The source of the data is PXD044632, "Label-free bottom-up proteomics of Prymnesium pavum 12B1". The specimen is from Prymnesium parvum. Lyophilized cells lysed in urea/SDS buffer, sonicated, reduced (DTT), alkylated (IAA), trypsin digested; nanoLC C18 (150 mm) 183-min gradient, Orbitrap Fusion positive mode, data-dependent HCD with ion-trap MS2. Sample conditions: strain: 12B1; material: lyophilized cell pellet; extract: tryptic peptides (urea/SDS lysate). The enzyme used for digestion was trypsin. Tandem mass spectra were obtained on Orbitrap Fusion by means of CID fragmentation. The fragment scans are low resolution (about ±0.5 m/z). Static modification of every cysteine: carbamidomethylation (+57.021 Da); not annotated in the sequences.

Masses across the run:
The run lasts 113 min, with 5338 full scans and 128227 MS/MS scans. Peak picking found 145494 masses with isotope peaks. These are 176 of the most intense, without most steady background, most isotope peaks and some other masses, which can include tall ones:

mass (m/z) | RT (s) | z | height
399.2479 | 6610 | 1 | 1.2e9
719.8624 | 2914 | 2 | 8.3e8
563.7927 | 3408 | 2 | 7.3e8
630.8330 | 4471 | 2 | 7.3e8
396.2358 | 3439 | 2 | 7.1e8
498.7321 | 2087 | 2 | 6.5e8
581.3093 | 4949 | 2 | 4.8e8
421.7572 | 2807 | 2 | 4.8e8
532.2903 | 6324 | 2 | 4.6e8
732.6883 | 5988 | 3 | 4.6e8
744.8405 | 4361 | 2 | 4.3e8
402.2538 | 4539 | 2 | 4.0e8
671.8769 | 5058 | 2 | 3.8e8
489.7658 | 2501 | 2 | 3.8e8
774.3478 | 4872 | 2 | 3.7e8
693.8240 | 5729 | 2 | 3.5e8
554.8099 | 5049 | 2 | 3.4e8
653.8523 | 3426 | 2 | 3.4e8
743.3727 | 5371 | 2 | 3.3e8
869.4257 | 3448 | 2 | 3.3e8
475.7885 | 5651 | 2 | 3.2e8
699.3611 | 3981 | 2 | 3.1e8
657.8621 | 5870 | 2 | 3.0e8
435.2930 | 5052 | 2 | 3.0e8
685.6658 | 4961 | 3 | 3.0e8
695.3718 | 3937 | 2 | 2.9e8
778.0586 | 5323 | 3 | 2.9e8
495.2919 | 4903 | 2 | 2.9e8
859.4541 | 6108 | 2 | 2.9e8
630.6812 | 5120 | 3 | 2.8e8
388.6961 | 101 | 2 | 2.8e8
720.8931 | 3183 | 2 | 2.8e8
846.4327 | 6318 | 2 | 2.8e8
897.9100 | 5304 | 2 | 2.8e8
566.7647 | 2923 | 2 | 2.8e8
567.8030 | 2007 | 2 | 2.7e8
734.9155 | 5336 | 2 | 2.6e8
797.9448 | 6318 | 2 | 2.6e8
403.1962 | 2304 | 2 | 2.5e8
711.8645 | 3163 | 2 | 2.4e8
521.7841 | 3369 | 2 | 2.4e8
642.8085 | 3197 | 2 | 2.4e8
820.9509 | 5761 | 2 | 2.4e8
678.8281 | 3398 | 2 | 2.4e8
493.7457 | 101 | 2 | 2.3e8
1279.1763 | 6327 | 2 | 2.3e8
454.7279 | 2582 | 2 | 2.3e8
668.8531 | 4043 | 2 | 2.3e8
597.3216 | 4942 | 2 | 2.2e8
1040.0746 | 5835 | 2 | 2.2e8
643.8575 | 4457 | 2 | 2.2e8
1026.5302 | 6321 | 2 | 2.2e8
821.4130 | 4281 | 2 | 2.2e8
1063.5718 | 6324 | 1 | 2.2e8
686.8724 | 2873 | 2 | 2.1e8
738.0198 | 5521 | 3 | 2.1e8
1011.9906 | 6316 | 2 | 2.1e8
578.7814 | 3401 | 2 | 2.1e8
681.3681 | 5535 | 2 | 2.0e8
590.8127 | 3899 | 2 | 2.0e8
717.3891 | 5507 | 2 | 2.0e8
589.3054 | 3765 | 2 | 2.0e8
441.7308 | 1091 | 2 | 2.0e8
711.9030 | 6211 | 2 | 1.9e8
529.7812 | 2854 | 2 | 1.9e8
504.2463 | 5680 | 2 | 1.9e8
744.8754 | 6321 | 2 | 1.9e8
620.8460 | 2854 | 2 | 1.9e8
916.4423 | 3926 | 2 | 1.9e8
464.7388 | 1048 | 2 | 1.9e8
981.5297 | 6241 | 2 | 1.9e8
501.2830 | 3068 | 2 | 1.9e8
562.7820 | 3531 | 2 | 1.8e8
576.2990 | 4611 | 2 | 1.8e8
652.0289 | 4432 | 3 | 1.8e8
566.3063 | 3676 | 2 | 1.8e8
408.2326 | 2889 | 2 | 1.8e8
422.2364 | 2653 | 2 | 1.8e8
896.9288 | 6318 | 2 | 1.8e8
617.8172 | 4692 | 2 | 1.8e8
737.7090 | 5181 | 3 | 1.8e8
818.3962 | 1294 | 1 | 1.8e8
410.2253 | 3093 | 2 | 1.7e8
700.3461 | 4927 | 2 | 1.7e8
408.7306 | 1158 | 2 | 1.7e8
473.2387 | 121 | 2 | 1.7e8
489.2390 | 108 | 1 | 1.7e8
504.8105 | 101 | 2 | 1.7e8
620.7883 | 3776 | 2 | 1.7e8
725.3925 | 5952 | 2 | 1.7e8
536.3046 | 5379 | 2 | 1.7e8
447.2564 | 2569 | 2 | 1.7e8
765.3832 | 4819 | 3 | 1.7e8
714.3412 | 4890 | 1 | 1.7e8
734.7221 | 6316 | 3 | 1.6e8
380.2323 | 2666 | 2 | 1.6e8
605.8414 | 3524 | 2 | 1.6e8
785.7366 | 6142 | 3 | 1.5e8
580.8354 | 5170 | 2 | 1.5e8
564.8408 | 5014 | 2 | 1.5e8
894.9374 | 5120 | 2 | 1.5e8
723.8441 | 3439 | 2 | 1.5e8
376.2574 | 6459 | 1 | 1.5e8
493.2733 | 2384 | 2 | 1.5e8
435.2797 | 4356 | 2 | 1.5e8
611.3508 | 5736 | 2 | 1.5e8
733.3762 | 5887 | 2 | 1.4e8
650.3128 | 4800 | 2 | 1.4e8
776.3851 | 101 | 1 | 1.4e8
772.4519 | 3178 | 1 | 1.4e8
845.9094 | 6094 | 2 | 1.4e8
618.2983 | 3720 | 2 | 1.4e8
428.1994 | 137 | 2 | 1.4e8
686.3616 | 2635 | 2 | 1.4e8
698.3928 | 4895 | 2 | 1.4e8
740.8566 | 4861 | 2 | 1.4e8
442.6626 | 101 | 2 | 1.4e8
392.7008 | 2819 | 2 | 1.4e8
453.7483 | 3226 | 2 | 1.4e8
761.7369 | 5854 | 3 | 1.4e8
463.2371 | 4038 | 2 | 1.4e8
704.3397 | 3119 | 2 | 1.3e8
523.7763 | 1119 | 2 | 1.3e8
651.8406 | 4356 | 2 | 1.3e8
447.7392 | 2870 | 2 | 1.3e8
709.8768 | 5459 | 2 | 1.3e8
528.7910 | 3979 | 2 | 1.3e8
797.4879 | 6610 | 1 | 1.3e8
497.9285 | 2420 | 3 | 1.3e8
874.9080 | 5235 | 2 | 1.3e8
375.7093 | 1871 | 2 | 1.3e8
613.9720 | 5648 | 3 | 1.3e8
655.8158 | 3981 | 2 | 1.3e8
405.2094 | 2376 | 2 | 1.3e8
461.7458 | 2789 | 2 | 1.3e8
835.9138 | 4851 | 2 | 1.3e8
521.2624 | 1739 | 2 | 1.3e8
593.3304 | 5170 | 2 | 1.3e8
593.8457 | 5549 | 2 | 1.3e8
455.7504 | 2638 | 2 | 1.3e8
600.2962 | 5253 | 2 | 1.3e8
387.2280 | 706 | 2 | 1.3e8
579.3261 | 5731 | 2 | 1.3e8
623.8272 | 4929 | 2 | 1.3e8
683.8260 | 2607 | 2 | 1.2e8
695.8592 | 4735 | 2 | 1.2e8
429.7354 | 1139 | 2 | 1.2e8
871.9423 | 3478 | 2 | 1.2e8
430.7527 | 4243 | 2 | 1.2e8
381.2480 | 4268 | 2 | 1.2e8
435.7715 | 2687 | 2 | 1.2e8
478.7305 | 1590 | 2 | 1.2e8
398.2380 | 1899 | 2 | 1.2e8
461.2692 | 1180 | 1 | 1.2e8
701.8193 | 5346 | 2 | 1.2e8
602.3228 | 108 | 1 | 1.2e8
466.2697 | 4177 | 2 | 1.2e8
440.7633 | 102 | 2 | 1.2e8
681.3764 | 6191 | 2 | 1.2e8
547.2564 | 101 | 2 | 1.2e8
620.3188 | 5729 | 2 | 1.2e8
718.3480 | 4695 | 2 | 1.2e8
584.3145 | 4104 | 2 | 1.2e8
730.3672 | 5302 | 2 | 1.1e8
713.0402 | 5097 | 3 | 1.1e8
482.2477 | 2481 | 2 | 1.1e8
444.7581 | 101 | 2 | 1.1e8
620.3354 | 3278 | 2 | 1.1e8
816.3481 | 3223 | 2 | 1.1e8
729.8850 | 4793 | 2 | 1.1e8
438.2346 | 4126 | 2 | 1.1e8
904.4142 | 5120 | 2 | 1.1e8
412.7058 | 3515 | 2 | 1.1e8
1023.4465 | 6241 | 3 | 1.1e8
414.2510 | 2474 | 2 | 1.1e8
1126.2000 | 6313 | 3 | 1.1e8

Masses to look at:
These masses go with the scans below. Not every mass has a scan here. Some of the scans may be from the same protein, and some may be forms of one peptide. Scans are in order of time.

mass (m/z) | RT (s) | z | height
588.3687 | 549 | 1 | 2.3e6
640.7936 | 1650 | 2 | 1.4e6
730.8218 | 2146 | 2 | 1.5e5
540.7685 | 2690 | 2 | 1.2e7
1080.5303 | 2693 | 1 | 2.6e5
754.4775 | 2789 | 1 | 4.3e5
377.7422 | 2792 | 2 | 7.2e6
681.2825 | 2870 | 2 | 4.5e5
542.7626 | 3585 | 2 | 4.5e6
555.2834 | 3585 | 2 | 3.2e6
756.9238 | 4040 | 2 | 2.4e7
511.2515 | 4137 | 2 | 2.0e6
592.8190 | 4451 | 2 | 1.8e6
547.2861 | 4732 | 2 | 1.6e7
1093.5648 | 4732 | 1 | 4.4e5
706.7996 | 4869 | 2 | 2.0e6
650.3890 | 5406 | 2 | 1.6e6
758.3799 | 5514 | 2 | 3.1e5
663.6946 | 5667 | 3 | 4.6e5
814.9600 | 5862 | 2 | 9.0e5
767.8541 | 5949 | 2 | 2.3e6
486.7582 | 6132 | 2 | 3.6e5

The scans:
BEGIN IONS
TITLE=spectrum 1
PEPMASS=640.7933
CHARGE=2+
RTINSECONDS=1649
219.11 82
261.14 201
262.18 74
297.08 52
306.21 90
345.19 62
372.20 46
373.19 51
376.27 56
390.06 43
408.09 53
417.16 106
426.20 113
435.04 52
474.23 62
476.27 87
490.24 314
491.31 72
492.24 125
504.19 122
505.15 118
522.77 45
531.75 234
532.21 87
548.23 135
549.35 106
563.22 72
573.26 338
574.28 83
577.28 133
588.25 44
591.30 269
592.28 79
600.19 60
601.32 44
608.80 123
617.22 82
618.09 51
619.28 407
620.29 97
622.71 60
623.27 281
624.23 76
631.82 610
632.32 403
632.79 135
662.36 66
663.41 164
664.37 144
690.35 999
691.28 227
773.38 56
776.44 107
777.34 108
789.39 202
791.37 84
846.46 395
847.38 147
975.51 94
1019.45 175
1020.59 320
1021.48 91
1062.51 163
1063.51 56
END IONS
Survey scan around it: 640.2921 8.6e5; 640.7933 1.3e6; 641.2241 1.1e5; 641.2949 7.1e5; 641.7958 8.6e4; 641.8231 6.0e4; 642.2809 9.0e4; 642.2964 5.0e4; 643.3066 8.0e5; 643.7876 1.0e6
Sequence: FASEGVAENNSR
Posterior probability: 99%
Other contenders: nothing close
Protein: ABC transporter domain-containing protein (AB1Y20_005723, A0AB34J2W4)
Annotated peaks:
| m/z | ion |
|---|---|
| 219.11 | b2 |
| 262.18 | y2 |
| 306.21 | b3 |
| 376.27 | y3 |
| 417.16 | b4-H2O |
| 474.23 | b5-H2O |
| 490.24 | y4 |
| 491.31 | y4 isotope |
| 492.24 | b5 |
| 522.77 | y10-H2O 2+ |
| 531.75 | y10 2+ |
| 563.22 | a6 |
| 573.26 | b6-H2O |
| 574.28 | b6-H2O isotope |
| 591.30 | b6 |
| 592.28 | b6 isotope |
| 619.28 | y5 |
| 620.29 | y5 isotope |
| 631.82 | precursor-H2O 2+ |
| 662.36 | b7 |
| 690.35 | y6 |
| 691.28 | y6 isotope |
| 773.38 | b8-H2O |
| 789.39 | y7 |
| 791.37 | b8 |
| 846.46 | y8 |
| 847.38 | y8 isotope |
| 975.51 | y9 |
| 1019.45 | b10 |
| 1062.51 | y10 |
| 1063.51 | y10 isotope |

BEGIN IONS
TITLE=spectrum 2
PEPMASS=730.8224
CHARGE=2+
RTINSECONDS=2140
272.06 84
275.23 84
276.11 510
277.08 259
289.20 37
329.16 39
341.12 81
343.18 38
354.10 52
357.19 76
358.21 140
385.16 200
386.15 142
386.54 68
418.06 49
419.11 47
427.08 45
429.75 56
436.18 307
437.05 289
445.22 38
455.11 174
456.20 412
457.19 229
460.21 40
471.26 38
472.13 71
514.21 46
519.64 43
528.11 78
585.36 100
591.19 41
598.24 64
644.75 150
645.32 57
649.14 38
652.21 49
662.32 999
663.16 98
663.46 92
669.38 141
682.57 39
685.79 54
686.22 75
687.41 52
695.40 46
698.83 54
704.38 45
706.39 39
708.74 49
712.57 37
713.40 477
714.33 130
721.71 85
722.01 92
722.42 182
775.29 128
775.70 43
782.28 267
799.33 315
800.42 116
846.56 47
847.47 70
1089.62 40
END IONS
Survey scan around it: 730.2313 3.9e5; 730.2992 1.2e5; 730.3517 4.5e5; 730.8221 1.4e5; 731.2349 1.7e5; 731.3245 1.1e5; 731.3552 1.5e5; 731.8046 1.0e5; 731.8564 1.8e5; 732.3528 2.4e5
Sequence: AGNENEALPTCER
Posterior probability: 75%
Other contenders: nothing close
Protein: C3H1-type domain-containing protein (AB1Y20_005488, A0AB34J6P6), if the peptide is right
Annotated peaks:
| m/z | ion |
|---|---|
| 354.10 | b4-H2O |
| 598.24 | b6-NH3 |
| 645.32 | y5-NH3 |
| 662.32 | y5 |
| 663.16 | y5 isotope |
| 686.22 | b7 |
| 695.40 | y12 2+ |
| 722.01 | precursor-H2O 2+ |
| 775.29 | y6 |
| 782.28 | b8-NH3 |
| 799.33 | b8 |
| 800.42 | b8 isotope |
| 846.56 | y7 |
| 1089.62 | y9 |

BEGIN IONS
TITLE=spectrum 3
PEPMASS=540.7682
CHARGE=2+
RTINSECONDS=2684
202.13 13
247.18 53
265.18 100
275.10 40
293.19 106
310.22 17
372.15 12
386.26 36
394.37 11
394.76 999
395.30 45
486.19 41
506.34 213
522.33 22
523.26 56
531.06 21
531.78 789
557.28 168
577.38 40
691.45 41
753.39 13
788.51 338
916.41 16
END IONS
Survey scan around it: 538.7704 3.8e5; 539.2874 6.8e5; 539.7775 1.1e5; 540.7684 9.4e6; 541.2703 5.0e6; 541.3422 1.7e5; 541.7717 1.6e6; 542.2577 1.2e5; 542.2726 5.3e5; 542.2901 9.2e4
Sequence: EYPNAPVYK
Posterior probability: 99%
Other contenders: nothing close
Protein: Uncharacterized protein (AB1Y20_019981, A0AB34JTT7)
Annotated peaks:
| m/z | ion |
|---|---|
| 265.18 | a2 |
| 275.10 | b2-H2O |
| 293.19 | b2 |
| 310.22 | y2 |
| 372.15 | b3-H2O |
| 394.76 | y7 2+ |
| 486.19 | b4-H2O |
| 506.34 | y4 |
| 531.78 | precursor-H2O 2+ |
| 557.28 | b5-H2O |
| 577.38 | y5 |
| 691.45 | y6 |
| 753.39 | b7-H2O |
| 788.51 | y7 |
| 916.41 | b8-H2O |

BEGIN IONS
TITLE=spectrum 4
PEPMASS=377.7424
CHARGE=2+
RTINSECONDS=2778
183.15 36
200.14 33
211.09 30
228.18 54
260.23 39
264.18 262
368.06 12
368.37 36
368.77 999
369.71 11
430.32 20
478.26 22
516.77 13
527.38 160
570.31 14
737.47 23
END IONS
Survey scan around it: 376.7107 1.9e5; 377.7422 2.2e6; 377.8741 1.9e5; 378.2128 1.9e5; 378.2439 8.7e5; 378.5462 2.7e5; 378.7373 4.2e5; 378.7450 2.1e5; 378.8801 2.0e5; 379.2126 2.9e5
Sequence: QVAPVLK
Posterior probability: 90%
Other contenders: nothing close
Protein: Apple domain-containing protein (AB1Y20_015919, A0AB34K248)
Annotated peaks:
| m/z | ion |
|---|---|
| 200.14 | a2 |
| 211.09 | b2-NH3 |
| 228.18 | b2 |
| 260.23 | y2 |
| 264.18 | y5 2+ |
| 368.37 | a4 |
| 368.77 | precursor-H2O 2+ |
| 478.26 | b5-NH3 |
| 527.38 | y5 |

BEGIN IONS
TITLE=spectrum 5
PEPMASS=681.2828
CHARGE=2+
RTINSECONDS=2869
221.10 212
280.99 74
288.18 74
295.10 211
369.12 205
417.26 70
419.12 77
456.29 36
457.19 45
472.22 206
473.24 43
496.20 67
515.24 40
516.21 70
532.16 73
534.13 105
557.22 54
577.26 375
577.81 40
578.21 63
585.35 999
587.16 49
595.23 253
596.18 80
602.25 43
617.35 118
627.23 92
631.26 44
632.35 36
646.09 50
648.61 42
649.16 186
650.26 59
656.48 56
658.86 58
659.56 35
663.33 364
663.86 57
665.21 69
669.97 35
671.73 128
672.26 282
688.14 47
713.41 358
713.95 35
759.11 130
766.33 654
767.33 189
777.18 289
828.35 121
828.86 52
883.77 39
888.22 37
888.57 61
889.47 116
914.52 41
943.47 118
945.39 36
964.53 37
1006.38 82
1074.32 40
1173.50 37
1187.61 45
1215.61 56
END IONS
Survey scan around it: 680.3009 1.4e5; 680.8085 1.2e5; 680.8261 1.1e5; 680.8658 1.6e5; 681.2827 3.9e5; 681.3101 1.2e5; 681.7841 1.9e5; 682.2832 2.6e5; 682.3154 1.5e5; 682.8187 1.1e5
Sequence: MGDDDDGAPAELR
Posterior probability: 99%
Other contenders: nothing close
Protein: Transcription elongation factor spt6 (AB1Y20_004385, A0AB34IWD6)
Annotated peaks:
| m/z | ion |
|---|---|
| 288.18 | y2 |
| 417.26 | y3 |
| 419.12 | b4 |
| 472.22 | y9 2+ |
| 516.21 | b5-H2O |
| 534.13 | b5 |
| 585.35 | y5 |
| 631.26 | b6-H2O |
| 649.16 | b6 |
| 650.26 | b6 isotope |
| 656.48 | y6 |
| 672.26 | precursor-H2O 2+ |
| 688.14 | b7-H2O |
| 713.41 | y7 |
| 759.11 | b8-H2O |
| 777.18 | b8 |
| 828.35 | y8 |
| 943.47 | y9 |
| 945.39 | b10 |
| 1074.32 | b11 |
| 1173.50 | y11 |

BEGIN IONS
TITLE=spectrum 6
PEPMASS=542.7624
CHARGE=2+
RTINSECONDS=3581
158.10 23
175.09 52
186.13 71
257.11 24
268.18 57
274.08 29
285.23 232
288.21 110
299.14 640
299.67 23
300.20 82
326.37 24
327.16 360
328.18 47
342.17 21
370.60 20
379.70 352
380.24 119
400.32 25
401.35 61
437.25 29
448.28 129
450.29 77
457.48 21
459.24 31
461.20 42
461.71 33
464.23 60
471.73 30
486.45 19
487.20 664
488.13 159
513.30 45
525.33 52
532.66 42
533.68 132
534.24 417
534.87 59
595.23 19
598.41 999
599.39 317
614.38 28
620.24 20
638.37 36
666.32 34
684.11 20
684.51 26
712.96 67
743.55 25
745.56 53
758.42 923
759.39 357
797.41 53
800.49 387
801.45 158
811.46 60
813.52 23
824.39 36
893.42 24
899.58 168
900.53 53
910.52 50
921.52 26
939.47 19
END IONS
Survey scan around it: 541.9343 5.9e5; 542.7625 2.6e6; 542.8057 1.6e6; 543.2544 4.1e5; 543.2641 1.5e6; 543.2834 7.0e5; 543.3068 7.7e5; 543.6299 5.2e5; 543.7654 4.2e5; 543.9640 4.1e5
Sequence: YYCPNVLR
Posterior probability: 75%
Other contenders: nothing close
Protein: Uncharacterized protein (AB1Y20_019981, A0AB34JTT7), if the peptide is right
Annotated peaks:
| m/z | ion |
|---|---|
| 158.10 | y1-NH3 |
| 175.09 | y1 |
| 288.21 | y2 |
| 299.14 | a2 |
| 299.67 | y5 2+ |
| 327.16 | b2 |
| 379.70 | y6 2+ |
| 459.24 | a3 |
| 487.20 | b3 |
| 488.13 | b3 isotope |
| 534.24 | precursor-H2O 2+ |
| 598.41 | y5 |
| 599.39 | y5 isotope |
| 758.42 | y6 |
| 759.39 | y6 isotope |
| 797.41 | b6 |
| 893.42 | b7-NH3 |
| 910.52 | b7 |
| 921.52 | y7 |

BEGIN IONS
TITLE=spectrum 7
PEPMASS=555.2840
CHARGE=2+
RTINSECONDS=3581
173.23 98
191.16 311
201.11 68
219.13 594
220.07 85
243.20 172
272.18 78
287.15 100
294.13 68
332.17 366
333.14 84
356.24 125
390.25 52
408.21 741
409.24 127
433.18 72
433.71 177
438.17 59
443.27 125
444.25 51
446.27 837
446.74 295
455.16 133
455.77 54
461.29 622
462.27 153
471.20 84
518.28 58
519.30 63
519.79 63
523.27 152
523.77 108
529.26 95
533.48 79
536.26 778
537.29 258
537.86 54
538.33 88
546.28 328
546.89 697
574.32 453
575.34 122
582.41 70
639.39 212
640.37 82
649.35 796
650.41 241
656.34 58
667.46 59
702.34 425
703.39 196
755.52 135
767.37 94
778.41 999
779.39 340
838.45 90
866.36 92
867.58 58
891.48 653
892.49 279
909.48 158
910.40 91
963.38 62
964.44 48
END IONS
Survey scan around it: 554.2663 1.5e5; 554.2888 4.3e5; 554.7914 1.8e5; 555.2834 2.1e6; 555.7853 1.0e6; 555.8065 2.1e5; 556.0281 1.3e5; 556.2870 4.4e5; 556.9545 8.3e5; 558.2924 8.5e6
Sequence: AFLEIQNM[+15.9949]K
Posterior probability: 99%
Other contenders: nothing close
Protein: Uncharacterized protein (AB1Y20_019981, A0AB34JTT7)
Annotated peaks:
| m/z | ion |
|---|---|
| 191.16 | a2 |
| 201.11 | b2-H2O |
| 219.13 | b2 |
| 294.13 | y2 |
| 332.17 | b3 |
| 408.21 | y3 |
| 409.24 | y3 isotope |
| 433.18 | a4 |
| 443.27 | b4-H2O |
| 446.27 | y7 2+ |
| 461.29 | b4 |
| 462.27 | b4 isotope |
| 518.28 | y4-H2O |
| 519.30 | y4-NH3 |
| 519.79 | y8 2+ |
| 536.26 | y4 |
| 537.29 | y4 isotope |
| 546.28 | precursor-H2O 2+ |
| 574.32 | b5 |
| 575.34 | b5 isotope |
| 649.35 | y5 |
| 650.41 | y5 isotope |
| 702.34 | b6 |
| 703.39 | b6 isotope |
| 778.41 | y6 |
| 779.39 | y6 isotope |
| 891.48 | y7 |
| 892.49 | y7 isotope |
| 963.38 | b8 |
| 964.44 | b8 isotope |

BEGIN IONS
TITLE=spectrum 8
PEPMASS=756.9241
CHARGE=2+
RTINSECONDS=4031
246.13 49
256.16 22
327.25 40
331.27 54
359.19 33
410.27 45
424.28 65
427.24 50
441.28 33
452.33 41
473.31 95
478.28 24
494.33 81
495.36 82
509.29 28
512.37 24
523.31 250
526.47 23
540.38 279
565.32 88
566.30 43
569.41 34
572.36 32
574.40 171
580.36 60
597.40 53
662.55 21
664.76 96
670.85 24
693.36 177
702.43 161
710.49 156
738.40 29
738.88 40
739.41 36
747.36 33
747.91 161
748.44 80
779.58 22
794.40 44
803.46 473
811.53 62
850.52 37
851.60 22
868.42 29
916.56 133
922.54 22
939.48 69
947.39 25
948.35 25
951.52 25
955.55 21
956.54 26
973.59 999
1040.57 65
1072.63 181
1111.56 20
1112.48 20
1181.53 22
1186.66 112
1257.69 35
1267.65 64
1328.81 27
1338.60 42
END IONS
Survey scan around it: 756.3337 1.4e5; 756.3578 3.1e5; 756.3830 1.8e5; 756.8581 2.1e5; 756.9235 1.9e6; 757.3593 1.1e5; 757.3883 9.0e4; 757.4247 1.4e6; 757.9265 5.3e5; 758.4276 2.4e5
Sequence: AIAANVGITQTNLAR
Posterior probability: 99%
Other contenders: nothing close
Protein: Uncharacterized protein (AB1Y20_019981, A0AB34JTT7)
Annotated peaks:
| m/z | ion |
|---|---|
| 246.13 | y2 |
| 256.16 | b3 |
| 327.25 | b4 |
| 359.19 | y3 |
| 424.28 | b5-NH3 |
| 441.28 | b5 |
| 473.31 | y4 |
| 512.37 | a6 |
| 523.31 | b6-NH3 |
| 540.38 | b6 |
| 569.41 | a7 |
| 574.40 | y5 |
| 580.36 | b7-NH3 |
| 597.40 | b7 |
| 664.76 | y13 2+ |
| 693.36 | b8-NH3 |
| 702.43 | y6 |
| 710.49 | b8 |
| 747.91 | precursor-H2O 2+ |
| 794.40 | b9-NH3 |
| 803.46 | y7 |
| 811.53 | b9 |
| 916.56 | y8 |
| 922.54 | b10-NH3 |
| 939.48 | b10 |
| 955.55 | y9-H2O |
| 956.54 | y9-NH3 |
| 973.59 | y9 |
| 1040.57 | b11 |
| 1072.63 | y10 |
| 1186.66 | y11 |
| 1257.69 | y12 |
| 1267.65 | b13 |
| 1328.81 | y13 |

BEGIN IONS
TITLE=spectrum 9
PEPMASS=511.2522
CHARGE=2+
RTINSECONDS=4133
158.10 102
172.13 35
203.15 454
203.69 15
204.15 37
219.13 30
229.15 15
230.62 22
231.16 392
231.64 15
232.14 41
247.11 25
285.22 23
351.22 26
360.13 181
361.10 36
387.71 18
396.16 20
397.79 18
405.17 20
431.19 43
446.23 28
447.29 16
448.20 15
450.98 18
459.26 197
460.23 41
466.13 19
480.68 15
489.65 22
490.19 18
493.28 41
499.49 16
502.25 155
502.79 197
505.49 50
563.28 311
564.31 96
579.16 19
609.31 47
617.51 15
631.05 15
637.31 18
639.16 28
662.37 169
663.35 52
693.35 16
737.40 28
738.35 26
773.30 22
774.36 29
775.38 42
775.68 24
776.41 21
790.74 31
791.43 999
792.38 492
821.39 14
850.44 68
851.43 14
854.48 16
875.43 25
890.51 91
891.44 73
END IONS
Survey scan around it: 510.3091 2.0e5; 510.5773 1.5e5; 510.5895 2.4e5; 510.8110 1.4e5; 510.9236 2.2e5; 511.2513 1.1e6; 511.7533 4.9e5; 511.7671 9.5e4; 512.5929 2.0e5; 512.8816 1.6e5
Sequence: MVEVPDGFK
Posterior probability: 99%
Other contenders: nothing close
Protein: peptide-methionine (S)-S-oxide reductase (AB1Y20_016473, A0AB34IFX7)
Annotated peaks:
| m/z | ion |
|---|---|
| 203.15 | a2 |
| 231.16 | b2 |
| 351.22 | y3 |
| 360.13 | b3 |
| 361.10 | b3 isotope |
| 459.26 | b4 |
| 460.23 | b4 isotope |
| 502.25 | precursor-H2O 2+ |
| 563.28 | y5 |
| 564.31 | y5 isotope |
| 662.37 | y6 |
| 663.35 | y6 isotope |
| 774.36 | y7-NH3 |
| 791.43 | y7 |
| 792.38 | y7 isotope |
| 875.43 | b8 |
| 890.51 | y8 |

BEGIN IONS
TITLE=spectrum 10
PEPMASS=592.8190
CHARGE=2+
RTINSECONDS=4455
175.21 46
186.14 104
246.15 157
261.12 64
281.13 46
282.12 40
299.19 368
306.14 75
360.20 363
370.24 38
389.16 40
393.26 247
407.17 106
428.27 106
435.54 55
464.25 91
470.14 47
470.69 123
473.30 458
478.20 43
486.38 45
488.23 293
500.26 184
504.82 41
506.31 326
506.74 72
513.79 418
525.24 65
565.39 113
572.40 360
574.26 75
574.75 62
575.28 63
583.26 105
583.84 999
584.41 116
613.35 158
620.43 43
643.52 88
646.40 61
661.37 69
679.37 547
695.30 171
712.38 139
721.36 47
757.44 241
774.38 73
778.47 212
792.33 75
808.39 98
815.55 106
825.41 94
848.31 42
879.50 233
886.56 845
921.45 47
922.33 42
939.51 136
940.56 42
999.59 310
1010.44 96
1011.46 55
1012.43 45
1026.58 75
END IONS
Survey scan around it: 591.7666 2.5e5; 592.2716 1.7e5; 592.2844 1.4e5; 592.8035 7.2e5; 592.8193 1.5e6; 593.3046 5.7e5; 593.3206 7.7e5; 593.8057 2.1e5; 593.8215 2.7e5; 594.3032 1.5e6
Sequence: NAIENAVLNAR
Posterior probability: 99%
Other contenders: nothing close
Protein: 50S ribosomal protein L22, chloroplastic (AB1Y20_002416, A0AB34JAA6)
Annotated peaks:
| m/z | ion |
|---|---|
| 175.21 | y1 |
| 186.14 | b2 |
| 246.15 | y2 |
| 281.13 | b3-H2O |
| 299.19 | b3 |
| 360.20 | y3 |
| 428.27 | b4 |
| 473.30 | y4 |
| 500.26 | y9 2+ |
| 525.24 | b5-NH3 |
| 572.40 | y5 |
| 583.84 | precursor-H2O 2+ |
| 613.35 | b6 |
| 643.52 | y6 |
| 695.30 | b7-NH3 |
| 712.38 | b7 |
| 757.44 | y7 |
| 808.39 | b8-NH3 |
| 825.41 | b8 |
| 886.56 | y8 |
| 921.45 | b9-H2O |
| 939.51 | b9 |
| 940.56 | b9 isotope |
| 999.59 | y9 |
| 1010.44 | b10 |
| 1011.46 | b10 isotope |

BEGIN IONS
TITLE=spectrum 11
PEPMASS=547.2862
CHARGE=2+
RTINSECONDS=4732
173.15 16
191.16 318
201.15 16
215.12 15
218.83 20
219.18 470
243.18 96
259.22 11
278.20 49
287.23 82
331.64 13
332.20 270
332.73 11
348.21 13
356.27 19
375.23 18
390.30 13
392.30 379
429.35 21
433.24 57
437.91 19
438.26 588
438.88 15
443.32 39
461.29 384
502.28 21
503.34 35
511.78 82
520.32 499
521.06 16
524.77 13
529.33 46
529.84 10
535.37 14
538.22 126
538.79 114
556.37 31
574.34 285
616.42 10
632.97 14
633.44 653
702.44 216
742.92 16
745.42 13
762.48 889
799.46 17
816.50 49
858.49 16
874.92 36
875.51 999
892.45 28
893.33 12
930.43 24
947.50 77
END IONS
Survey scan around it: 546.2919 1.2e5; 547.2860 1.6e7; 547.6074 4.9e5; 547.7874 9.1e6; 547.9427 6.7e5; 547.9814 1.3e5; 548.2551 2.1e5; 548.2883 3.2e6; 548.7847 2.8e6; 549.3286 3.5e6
Relative to scan 7, this peptide measures about 16.00 Da lighter. The peaks in common include that scan's b2, b3, b4, b5 and b6. Shifted by that mass: that scan's b8 to 947.50, y2 to 278.20, y3 to 392.30, y4 to 520.32, y5 to 633.44.
Sequence: AFLEIQNMK
Posterior probability: 99%
Other contenders: nothing close
Protein: Uncharacterized protein (AB1Y20_019981, A0AB34JTT7)
Annotated peaks:
| m/z | ion |
|---|---|
| 191.16 | a2 |
| 219.18 | b2 |
| 278.20 | y2 |
| 332.20 | b3 |
| 392.30 | y3 |
| 429.35 | y7-H2O 2+ |
| 433.24 | a4 |
| 438.26 | y7 2+ |
| 443.32 | b4-H2O |
| 461.29 | b4 |
| 502.28 | y4-H2O |
| 511.78 | y8 2+ |
| 520.32 | y4 |
| 538.22 | precursor-H2O 2+ |
| 556.37 | b5-H2O |
| 574.34 | b5 |
| 633.44 | y5 |
| 702.44 | b6 |
| 762.48 | y6 |
| 816.50 | b7 |
| 875.51 | y7 |
| 930.43 | b8-NH3 |
| 947.50 | b8 |

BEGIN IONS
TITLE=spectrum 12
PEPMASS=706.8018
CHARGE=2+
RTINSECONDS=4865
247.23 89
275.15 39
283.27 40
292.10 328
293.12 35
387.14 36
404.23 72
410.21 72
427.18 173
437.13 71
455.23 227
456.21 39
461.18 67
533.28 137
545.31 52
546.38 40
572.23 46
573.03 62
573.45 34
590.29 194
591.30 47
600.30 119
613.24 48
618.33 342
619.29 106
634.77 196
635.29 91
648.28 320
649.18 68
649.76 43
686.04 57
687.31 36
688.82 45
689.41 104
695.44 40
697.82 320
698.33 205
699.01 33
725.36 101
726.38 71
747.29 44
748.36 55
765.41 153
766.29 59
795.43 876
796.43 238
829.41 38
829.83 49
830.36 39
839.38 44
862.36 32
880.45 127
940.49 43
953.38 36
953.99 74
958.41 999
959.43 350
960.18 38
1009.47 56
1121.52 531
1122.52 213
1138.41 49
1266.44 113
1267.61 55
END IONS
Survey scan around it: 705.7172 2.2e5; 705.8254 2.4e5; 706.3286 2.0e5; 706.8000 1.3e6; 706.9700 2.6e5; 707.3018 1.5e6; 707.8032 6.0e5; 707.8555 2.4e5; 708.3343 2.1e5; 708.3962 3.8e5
Sequence: SGFYYFDEEQK
Posterior probability: 99%
Other contenders: nothing close
Protein: peptide-methionine (S)-S-oxide reductase (AB1Y20_016473, A0AB34IFX7)
Annotated peaks:
| m/z | ion |
|---|---|
| 292.10 | b3 |
| 387.14 | y3-NH3 |
| 404.23 | y3 |
| 427.18 | a4 |
| 437.13 | b4-H2O |
| 455.23 | b4 |
| 456.21 | b4 isotope |
| 533.28 | y4 |
| 590.29 | a5 |
| 600.30 | b5-H2O |
| 618.33 | b5 |
| 619.29 | b5 isotope |
| 634.77 | y9 2+ |
| 648.28 | y5 |
| 649.18 | y5 isotope |
| 697.82 | precursor-H2O 2+ |
| 747.29 | b6-H2O |
| 765.41 | b6 |
| 766.29 | b6 isotope |
| 795.43 | y6 |
| 796.43 | y6 isotope |
| 862.36 | b7-H2O |
| 880.45 | b7 |
| 940.49 | y7-H2O |
| 958.41 | y7 |
| 959.43 | y7 isotope |
| 1009.47 | b8 |
| 1121.52 | y8 |
| 1122.52 | y8 isotope |
| 1138.41 | b9 |
| 1266.44 | b10 |
| 1267.61 | b10 isotope |

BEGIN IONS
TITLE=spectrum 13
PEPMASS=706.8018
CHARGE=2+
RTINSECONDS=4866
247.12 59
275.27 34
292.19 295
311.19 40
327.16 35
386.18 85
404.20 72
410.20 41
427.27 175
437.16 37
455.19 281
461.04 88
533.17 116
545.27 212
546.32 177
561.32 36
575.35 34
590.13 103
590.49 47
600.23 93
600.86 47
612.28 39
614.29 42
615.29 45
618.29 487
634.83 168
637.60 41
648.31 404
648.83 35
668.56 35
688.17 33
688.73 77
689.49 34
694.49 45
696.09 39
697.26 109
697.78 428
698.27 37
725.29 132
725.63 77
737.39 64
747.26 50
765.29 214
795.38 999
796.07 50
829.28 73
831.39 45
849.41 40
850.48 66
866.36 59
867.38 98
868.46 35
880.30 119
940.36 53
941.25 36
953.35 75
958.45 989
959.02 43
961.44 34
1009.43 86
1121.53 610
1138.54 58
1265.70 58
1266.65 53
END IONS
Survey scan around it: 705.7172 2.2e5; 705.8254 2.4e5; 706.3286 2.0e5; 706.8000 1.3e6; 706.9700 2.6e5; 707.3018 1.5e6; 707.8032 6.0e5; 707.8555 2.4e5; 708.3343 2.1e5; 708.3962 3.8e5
The same precursor as scan 12 and at about the same time. Shared peaks include that scan's b9, y3, y4, y5, y6, y7, y8 and y9 2+.
Sequence: SGFYYFDEEQK
Posterior probability: 99%
Other contenders: nothing close
Protein: peptide-methionine (S)-S-oxide reductase (AB1Y20_016473, A0AB34IFX7)
Annotated peaks:
| m/z | ion |
|---|---|
| 275.27 | y2 |
| 292.19 | b3 |
| 386.18 | y3-H2O |
| 404.20 | y3 |
| 427.27 | a4 |
| 437.16 | b4-H2O |
| 455.19 | b4 |
| 533.17 | y4 |
| 561.32 | y8 2+ |
| 600.23 | b5-H2O |
| 618.29 | b5 |
| 634.83 | y9 2+ |
| 648.31 | y5 |
| 697.78 | precursor-H2O 2+ |
| 737.39 | a6 |
| 747.26 | b6-H2O |
| 765.29 | b6 |
| 795.38 | y6 |
| 880.30 | b7 |
| 940.36 | y7-H2O |
| 941.25 | y7-H2O isotope |
| 958.45 | y7 |
| 1009.43 | b8 |
| 1121.53 | y8 |
| 1138.54 | b9 |

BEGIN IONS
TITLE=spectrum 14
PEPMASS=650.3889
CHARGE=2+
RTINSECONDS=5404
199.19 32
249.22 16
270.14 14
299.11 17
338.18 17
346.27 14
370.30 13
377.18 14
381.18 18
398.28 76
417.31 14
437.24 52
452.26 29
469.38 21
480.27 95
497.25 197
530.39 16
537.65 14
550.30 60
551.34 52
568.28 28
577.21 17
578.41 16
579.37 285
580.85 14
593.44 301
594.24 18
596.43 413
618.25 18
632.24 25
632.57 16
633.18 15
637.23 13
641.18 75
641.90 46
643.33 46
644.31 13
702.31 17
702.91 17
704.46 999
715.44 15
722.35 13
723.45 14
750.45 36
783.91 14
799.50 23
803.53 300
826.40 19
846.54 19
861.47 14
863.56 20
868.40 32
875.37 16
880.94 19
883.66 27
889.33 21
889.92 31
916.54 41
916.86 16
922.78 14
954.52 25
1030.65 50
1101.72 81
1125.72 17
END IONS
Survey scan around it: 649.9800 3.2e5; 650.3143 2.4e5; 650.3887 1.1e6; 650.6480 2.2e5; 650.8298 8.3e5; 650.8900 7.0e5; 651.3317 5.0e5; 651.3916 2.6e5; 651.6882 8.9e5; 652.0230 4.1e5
Sequence: VVANLVPGLYVR
Posterior probability: 99%
Other contenders: nothing close
Protein: 50S ribosomal protein L22, chloroplastic (AB1Y20_002416, A0AB34JAA6)
Annotated peaks:
| m/z | ion |
|---|---|
| 199.19 | b2 |
| 437.24 | y3 |
| 469.38 | a5 |
| 480.27 | b5-NH3 |
| 497.25 | b5 |
| 550.30 | y4 |
| 579.37 | b6-NH3 |
| 596.43 | b6 |
| 704.46 | y6 |
| 750.45 | b8 |
| 803.53 | y7 |
| 863.56 | b9 |
| 916.54 | y8 |
| 1030.65 | y9 |
| 1101.72 | y10 |

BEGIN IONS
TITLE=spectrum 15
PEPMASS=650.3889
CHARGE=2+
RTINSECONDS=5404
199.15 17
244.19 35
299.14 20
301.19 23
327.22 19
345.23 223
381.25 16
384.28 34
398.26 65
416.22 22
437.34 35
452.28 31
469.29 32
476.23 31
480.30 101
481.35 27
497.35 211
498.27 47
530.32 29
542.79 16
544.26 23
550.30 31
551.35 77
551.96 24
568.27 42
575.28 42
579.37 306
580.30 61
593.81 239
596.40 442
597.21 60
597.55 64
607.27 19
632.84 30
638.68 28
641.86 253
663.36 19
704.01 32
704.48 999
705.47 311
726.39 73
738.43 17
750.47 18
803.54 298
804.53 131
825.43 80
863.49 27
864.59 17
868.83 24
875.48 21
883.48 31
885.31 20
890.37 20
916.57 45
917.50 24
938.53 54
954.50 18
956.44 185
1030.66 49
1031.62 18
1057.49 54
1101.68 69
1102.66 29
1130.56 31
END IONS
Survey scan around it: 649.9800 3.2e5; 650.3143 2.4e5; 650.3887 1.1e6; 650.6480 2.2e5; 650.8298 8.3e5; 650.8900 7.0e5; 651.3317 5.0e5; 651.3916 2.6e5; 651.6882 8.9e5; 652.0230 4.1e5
The same precursor as scan 14 and at about the same time. Shared peaks include scan 14's b9, y3, y4, y6, y7, y8, y9 and y10.
Sequence: VVANLVPGLYVR
Posterior probability: 99%
Other contenders: nothing close
Protein: 50S ribosomal protein L22, chloroplastic (AB1Y20_002416, A0AB34JAA6)
Annotated peaks:
| m/z | ion |
|---|---|
| 199.15 | b2 |
| 384.28 | b4 |
| 437.34 | y3 |
| 469.29 | a5 |
| 480.30 | b5-NH3 |
| 481.35 | b5-NH3 isotope |
| 497.35 | b5 |
| 498.27 | b5 isotope |
| 550.30 | y4 |
| 551.35 | y10 2+ |
| 579.37 | b6-NH3 |
| 580.30 | b6-NH3 isotope |
| 596.40 | b6 |
| 597.21 | b6 isotope |
| 704.48 | y6 |
| 705.47 | y6 isotope |
| 750.47 | b8 |
| 803.54 | y7 |
| 804.53 | y7 isotope |
| 863.49 | b9 |
| 864.59 | b9 isotope |
| 916.57 | y8 |
| 917.50 | y8 isotope |
| 1030.66 | y9 |
| 1031.62 | y9 isotope |
| 1101.68 | y10 |
| 1102.66 | y10 isotope |

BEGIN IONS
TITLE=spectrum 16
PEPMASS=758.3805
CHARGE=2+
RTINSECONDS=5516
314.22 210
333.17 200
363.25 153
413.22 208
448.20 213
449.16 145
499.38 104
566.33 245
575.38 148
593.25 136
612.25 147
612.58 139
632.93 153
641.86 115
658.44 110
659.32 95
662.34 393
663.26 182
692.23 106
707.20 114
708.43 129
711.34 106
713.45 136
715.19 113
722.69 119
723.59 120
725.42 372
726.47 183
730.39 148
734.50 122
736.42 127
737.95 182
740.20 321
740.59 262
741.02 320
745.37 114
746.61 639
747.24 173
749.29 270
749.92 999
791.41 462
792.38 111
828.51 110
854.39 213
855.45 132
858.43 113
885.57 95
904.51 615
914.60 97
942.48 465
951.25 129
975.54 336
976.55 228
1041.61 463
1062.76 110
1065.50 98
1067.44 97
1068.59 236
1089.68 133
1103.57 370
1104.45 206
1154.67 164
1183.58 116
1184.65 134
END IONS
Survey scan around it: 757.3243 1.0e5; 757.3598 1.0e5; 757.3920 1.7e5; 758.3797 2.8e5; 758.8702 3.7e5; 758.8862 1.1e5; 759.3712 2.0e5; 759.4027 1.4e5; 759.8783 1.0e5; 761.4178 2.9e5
Sequence: AELVQALEDVDSAR
Posterior probability: 99%
Other contenders: nothing close
Protein: C3H1-type domain-containing protein (AB1Y20_005488, A0AB34J6P6)
Annotated peaks:
| m/z | ion |
|---|---|
| 314.22 | b3 |
| 333.17 | y3 |
| 413.22 | b4 |
| 448.20 | y4 |
| 612.25 | b6 |
| 658.44 | y12 2+ |
| 662.34 | y6 |
| 663.26 | y6 isotope |
| 708.43 | b7-NH3 |
| 725.42 | b7 |
| 726.47 | b7 isotope |
| 749.29 | precursor-H2O 2+ |
| 791.41 | y7 |
| 792.38 | y7 isotope |
| 904.51 | y8 |
| 975.54 | y9 |
| 976.55 | y9 isotope |
| 1068.59 | b10 |
| 1103.57 | y10 |
| 1104.45 | y10 isotope |
| 1183.58 | b11 |
| 1184.65 | y11-H2O |

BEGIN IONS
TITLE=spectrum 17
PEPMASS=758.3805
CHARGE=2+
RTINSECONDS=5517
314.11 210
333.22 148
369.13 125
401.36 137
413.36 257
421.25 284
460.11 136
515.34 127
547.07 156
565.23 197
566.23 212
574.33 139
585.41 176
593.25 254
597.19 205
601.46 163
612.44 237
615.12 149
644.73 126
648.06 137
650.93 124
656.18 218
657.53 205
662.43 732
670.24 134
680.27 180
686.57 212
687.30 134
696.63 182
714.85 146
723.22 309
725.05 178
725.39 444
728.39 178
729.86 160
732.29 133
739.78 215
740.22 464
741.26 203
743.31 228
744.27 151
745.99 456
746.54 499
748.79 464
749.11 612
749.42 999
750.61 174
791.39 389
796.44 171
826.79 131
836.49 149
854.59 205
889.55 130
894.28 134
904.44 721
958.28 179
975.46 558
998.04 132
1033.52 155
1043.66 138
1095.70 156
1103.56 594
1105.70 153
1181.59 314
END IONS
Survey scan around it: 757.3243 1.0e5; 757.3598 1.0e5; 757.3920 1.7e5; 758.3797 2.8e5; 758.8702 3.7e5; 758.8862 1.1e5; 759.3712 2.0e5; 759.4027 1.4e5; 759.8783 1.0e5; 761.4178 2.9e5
Same precursor as scan 16 and at about the same time. Recurring here: that scan's b6, b7, y3, y6, y7, y8, y9 and y10.
Sequence: AELVQALEDVDSAR
Posterior probability: 99%
Other contenders: nothing close
Protein: C3H1-type domain-containing protein (AB1Y20_005488, A0AB34J6P6)
Annotated peaks:
| m/z | ion |
|---|---|
| 314.11 | b3 |
| 333.22 | y3 |
| 413.36 | b4 |
| 612.44 | b6 |
| 662.43 | y6 |
| 723.22 | y13 2+ |
| 725.39 | b7 |
| 749.42 | precursor-H2O 2+ |
| 791.39 | y7 |
| 836.49 | b8-H2O |
| 854.59 | b8 |
| 904.44 | y8 |
| 975.46 | y9 |
| 1103.56 | y10 |

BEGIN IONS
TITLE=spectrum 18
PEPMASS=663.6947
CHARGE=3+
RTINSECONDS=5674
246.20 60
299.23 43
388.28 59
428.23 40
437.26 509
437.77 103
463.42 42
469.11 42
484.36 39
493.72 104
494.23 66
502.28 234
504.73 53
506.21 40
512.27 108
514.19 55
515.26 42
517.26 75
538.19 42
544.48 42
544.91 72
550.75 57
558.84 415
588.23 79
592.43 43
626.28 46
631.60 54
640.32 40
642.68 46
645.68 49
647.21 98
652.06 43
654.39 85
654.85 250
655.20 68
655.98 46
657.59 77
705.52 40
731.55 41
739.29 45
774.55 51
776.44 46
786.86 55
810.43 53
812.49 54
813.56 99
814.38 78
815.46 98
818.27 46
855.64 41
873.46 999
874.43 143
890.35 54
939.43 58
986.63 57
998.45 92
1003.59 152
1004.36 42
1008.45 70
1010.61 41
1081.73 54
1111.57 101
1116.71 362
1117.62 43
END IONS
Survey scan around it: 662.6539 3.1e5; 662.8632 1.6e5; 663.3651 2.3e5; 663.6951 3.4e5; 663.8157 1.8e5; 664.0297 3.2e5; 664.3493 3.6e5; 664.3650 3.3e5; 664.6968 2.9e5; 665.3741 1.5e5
Sequence: LPLHPFIGQLPETELER
Posterior probability: 99%
Other contenders: nothing close
Protein: Transcription elongation factor spt6 (AB1Y20_004385, A0AB34IWD6)
Annotated peaks:
| m/z | ion |
|---|---|
| 437.26 | y7 2+ |
| 502.28 | b9 2+ |
| 558.84 | b10 2+ |
| 647.21 | y5 |
| 705.52 | b6 |
| 776.44 | y6 |
| 873.46 | y7 |
| 874.43 | y7 isotope |
| 1003.59 | b9 |
| 1116.71 | b10 |
| 1117.62 | b10 isotope |

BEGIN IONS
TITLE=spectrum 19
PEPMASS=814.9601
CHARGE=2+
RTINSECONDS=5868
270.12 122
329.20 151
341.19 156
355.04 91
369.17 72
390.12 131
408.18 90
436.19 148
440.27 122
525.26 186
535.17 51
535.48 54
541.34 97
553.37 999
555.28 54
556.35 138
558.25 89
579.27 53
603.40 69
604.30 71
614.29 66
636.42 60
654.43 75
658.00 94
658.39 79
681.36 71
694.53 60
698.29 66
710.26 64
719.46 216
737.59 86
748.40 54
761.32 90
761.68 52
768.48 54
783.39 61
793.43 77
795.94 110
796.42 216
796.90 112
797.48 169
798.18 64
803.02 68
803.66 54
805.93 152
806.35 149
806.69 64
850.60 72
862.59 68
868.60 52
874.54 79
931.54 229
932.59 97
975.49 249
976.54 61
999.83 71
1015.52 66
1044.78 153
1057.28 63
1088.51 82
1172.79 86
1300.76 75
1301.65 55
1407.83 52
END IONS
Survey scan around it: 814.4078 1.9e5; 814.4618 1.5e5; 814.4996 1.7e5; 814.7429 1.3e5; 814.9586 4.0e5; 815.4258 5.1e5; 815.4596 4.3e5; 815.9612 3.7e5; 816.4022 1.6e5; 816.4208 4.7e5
Sequence: GLATNQLIVDTISVGK
Posterior probability: 90%
Other contenders: nothing close
Protein: 50S ribosomal protein L22, chloroplastic (AB1Y20_002416, A0AB34JAA6)
Annotated peaks:
| m/z | ion |
|---|---|
| 390.12 | y4 |
| 440.27 | b5-NH3 |
| 604.30 | y6 |
| 681.36 | b7-NH3 |
| 694.53 | y13 2+ |
| 698.29 | b7 |
| 719.46 | y7 |
| 793.43 | b8-H2O |
| 805.93 | precursor-H2O 2+ |
| 931.54 | y9 |
| 932.59 | y9 isotope |
| 1044.78 | y10 |
| 1172.79 | y11 |
| 1407.83 | b14-H2O |

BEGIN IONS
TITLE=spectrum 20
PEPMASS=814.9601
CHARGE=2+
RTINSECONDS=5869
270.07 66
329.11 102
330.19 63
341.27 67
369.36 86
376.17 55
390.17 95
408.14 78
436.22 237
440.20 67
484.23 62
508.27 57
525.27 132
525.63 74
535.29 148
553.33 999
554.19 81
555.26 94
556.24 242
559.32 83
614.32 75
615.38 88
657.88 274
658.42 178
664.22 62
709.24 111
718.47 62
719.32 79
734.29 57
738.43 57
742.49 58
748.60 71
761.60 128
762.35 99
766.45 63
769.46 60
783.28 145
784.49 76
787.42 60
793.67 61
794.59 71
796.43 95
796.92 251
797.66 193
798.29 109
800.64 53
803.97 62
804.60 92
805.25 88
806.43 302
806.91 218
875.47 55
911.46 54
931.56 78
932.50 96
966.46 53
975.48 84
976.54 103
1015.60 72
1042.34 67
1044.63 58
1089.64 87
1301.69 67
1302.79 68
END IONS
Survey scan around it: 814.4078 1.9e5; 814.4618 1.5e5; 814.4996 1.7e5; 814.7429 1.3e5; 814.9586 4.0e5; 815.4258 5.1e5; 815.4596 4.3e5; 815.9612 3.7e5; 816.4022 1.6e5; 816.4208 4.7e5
Same precursor as scan 19 and at about the same time. Shared peaks include that scan's y4, y7, y9 and y10.
Sequence: GLATNQLIVDTISVGK
Posterior probability: 90%
Other contenders: nothing close
Protein: 50S ribosomal protein L22, chloroplastic (AB1Y20_002416, A0AB34JAA6)
Annotated peaks:
| m/z | ion |
|---|---|
| 390.17 | y4 |
| 440.20 | b5-NH3 |
| 719.32 | y7 |
| 806.43 | precursor-H2O 2+ |
| 931.56 | y9 |
| 1044.63 | y10 |

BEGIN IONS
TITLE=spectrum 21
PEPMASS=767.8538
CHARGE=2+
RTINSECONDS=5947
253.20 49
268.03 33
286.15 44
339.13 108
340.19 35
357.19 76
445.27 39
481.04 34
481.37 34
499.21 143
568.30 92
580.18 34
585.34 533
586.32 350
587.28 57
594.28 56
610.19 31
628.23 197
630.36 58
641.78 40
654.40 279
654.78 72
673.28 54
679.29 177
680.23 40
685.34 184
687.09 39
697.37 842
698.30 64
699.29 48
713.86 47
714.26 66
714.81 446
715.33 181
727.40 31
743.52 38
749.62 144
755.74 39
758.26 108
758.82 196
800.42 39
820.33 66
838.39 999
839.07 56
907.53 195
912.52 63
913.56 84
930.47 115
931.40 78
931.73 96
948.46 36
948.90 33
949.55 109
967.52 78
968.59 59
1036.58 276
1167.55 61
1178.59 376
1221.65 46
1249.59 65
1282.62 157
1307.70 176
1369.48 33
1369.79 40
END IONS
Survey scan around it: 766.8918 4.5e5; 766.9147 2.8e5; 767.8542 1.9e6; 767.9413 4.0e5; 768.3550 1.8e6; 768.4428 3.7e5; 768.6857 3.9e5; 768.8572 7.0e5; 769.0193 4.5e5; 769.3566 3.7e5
Sequence: VVSAPNEPIEMDSF
Posterior probability: 99%
Other contenders: nothing close
Protein: peptide-methionine (S)-S-oxide reductase (AB1Y20_016473, A0AB34IFX7)
Annotated peaks:
| m/z | ion |
|---|---|
| 253.20 | y2 |
| 286.15 | b3 |
| 339.13 | b4-H2O |
| 357.19 | b4 |
| 499.21 | y4 |
| 568.30 | b6 |
| 610.19 | y5-H2O |
| 628.23 | y5 |
| 679.29 | b7-H2O |
| 680.23 | b7-H2O isotope |
| 697.37 | b7 |
| 698.30 | b7 isotope |
| 758.82 | precursor-H2O 2+ |
| 820.33 | y7-H2O |
| 838.39 | y7 |
| 907.53 | b9 |
| 967.52 | y8 |
| 968.59 | y8 isotope |
| 1036.58 | b10 |
| 1167.55 | b11 |
| 1178.59 | y10 |
| 1249.59 | y11 |
| 1282.62 | b12 |
| 1369.79 | b13 |

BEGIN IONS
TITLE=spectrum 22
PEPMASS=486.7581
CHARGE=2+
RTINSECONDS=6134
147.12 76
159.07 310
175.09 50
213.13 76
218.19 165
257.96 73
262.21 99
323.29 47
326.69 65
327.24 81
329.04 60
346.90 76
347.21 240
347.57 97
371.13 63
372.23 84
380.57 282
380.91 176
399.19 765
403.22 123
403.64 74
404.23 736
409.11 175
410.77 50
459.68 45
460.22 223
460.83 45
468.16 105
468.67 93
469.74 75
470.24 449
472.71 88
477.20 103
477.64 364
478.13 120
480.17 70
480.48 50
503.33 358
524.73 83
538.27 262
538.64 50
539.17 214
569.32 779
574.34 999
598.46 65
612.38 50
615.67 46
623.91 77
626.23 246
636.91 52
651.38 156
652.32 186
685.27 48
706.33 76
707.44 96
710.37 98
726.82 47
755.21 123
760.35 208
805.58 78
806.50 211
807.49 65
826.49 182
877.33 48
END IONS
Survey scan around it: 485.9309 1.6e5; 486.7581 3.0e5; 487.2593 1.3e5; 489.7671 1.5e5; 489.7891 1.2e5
Sequence: [+27.9949]-LAWAVGEAK
Posterior probability: 90%
Other contenders: nothing close
Protein: Uncharacterized protein (AB1Y20_019981, A0AB34JTT7)
Annotated peaks:
| m/z | ion |
|---|---|
| 147.12 | y1 |
| 159.07 | imm W |
| 213.13 | b2 |
| 218.19 | y2 |
| 347.21 | y3 |
| 371.13 | a3 |
| 380.91 | y7 2+ |
| 399.19 | b3 |
| 404.23 | y4 |
| 470.24 | b4 |
| 477.64 | precursor-H2O 2+ |
| 503.33 | y5 |
| 569.32 | b5 |
| 574.34 | y6 |
| 626.23 | b6 |
| 760.35 | y7 |
| 826.49 | b8 |

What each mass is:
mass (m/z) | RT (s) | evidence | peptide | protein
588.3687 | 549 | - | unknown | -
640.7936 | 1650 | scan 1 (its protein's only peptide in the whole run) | FASEGVAENNSR | ABC transporter domain-containing protein (A0AB34J2W4) (rests on one peptide)
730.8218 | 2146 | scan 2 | AGNENEALPTCER (uncertain) | C3H1-type domain-containing protein (A0AB34J6P6), if the peptide is right
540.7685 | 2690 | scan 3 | EYPNAPVYK | Uncharacterized protein (A0AB34JTT7)
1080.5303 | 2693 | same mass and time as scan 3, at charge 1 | EYPNAPVYK | Uncharacterized protein (A0AB34JTT7)
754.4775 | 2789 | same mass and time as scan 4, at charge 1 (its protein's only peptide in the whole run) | QVAPVLK | Apple domain-containing protein (A0AB34K248) (rests on one peptide)
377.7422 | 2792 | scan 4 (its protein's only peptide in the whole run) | QVAPVLK | Apple domain-containing protein (A0AB34K248) (rests on one peptide)
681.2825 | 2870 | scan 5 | MGDDDDGAPAELR | Transcription elongation factor spt6 (A0AB34IWD6)
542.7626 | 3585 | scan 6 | YYCPNVLR (uncertain) | Uncharacterized protein (A0AB34JTT7), if the peptide is right
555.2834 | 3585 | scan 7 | AFLEIQNM[+15.9949]K | Uncharacterized protein (A0AB34JTT7)
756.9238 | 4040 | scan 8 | AIAANVGITQTNLAR | Uncharacterized protein (A0AB34JTT7)
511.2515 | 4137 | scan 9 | MVEVPDGFK | peptide-methionine (S)-S-oxide reductase (A0AB34IFX7)
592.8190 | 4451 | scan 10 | NAIENAVLNAR | 50S ribosomal protein L22, chloroplastic (A0AB34JAA6)
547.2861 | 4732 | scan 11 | AFLEIQNMK | Uncharacterized protein (A0AB34JTT7)
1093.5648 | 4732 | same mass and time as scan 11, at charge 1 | AFLEIQNMK | Uncharacterized protein (A0AB34JTT7)
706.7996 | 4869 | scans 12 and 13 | SGFYYFDEEQK | peptide-methionine (S)-S-oxide reductase (A0AB34IFX7)
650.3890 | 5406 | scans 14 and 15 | VVANLVPGLYVR | 50S ribosomal protein L22, chloroplastic (A0AB34JAA6)
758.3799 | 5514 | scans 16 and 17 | AELVQALEDVDSAR | C3H1-type domain-containing protein (A0AB34J6P6)
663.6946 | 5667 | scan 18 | LPLHPFIGQLPETELER | Transcription elongation factor spt6 (A0AB34IWD6)
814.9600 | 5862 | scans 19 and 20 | GLATNQLIVDTISVGK | 50S ribosomal protein L22, chloroplastic (A0AB34JAA6)
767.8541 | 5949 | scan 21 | VVSAPNEPIEMDSF | peptide-methionine (S)-S-oxide reductase (A0AB34IFX7)
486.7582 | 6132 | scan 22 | [+27.9949]-LAWAVGEAK | Uncharacterized protein (A0AB34JTT7)

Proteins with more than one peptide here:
- Scans 3, 7, 8, 11 and 22: 4 peptides of Uncharacterized protein (AB1Y20_019981, A0AB34JTT7). These scans cover residues 663-671, 724-732, 815-823 and 853-867 of its 876 residues. Scan 6 may belong here too.
- Scans 5 and 18: 2 peptides of Transcription elongation factor spt6 (AB1Y20_004385, A0AB34IWD6). These scans cover residues 631-643 and 1100-1116 of its 1832 residues.
- Scans 9, 12, 13 and 21: 3 peptides of peptide-methionine (S)-S-oxide reductase (AB1Y20_016473, A0AB34IFX7). These scans cover residues 84-92, 187-197 and 300-313 of its 313 residues.
- Scans 10, 14, 15, 19 and 20: 3 peptides of 50S ribosomal protein L22, chloroplastic (AB1Y20_002416, A0AB34JAA6). These scans cover residues 122-133, 152-162 and 165-180 of its 302 residues.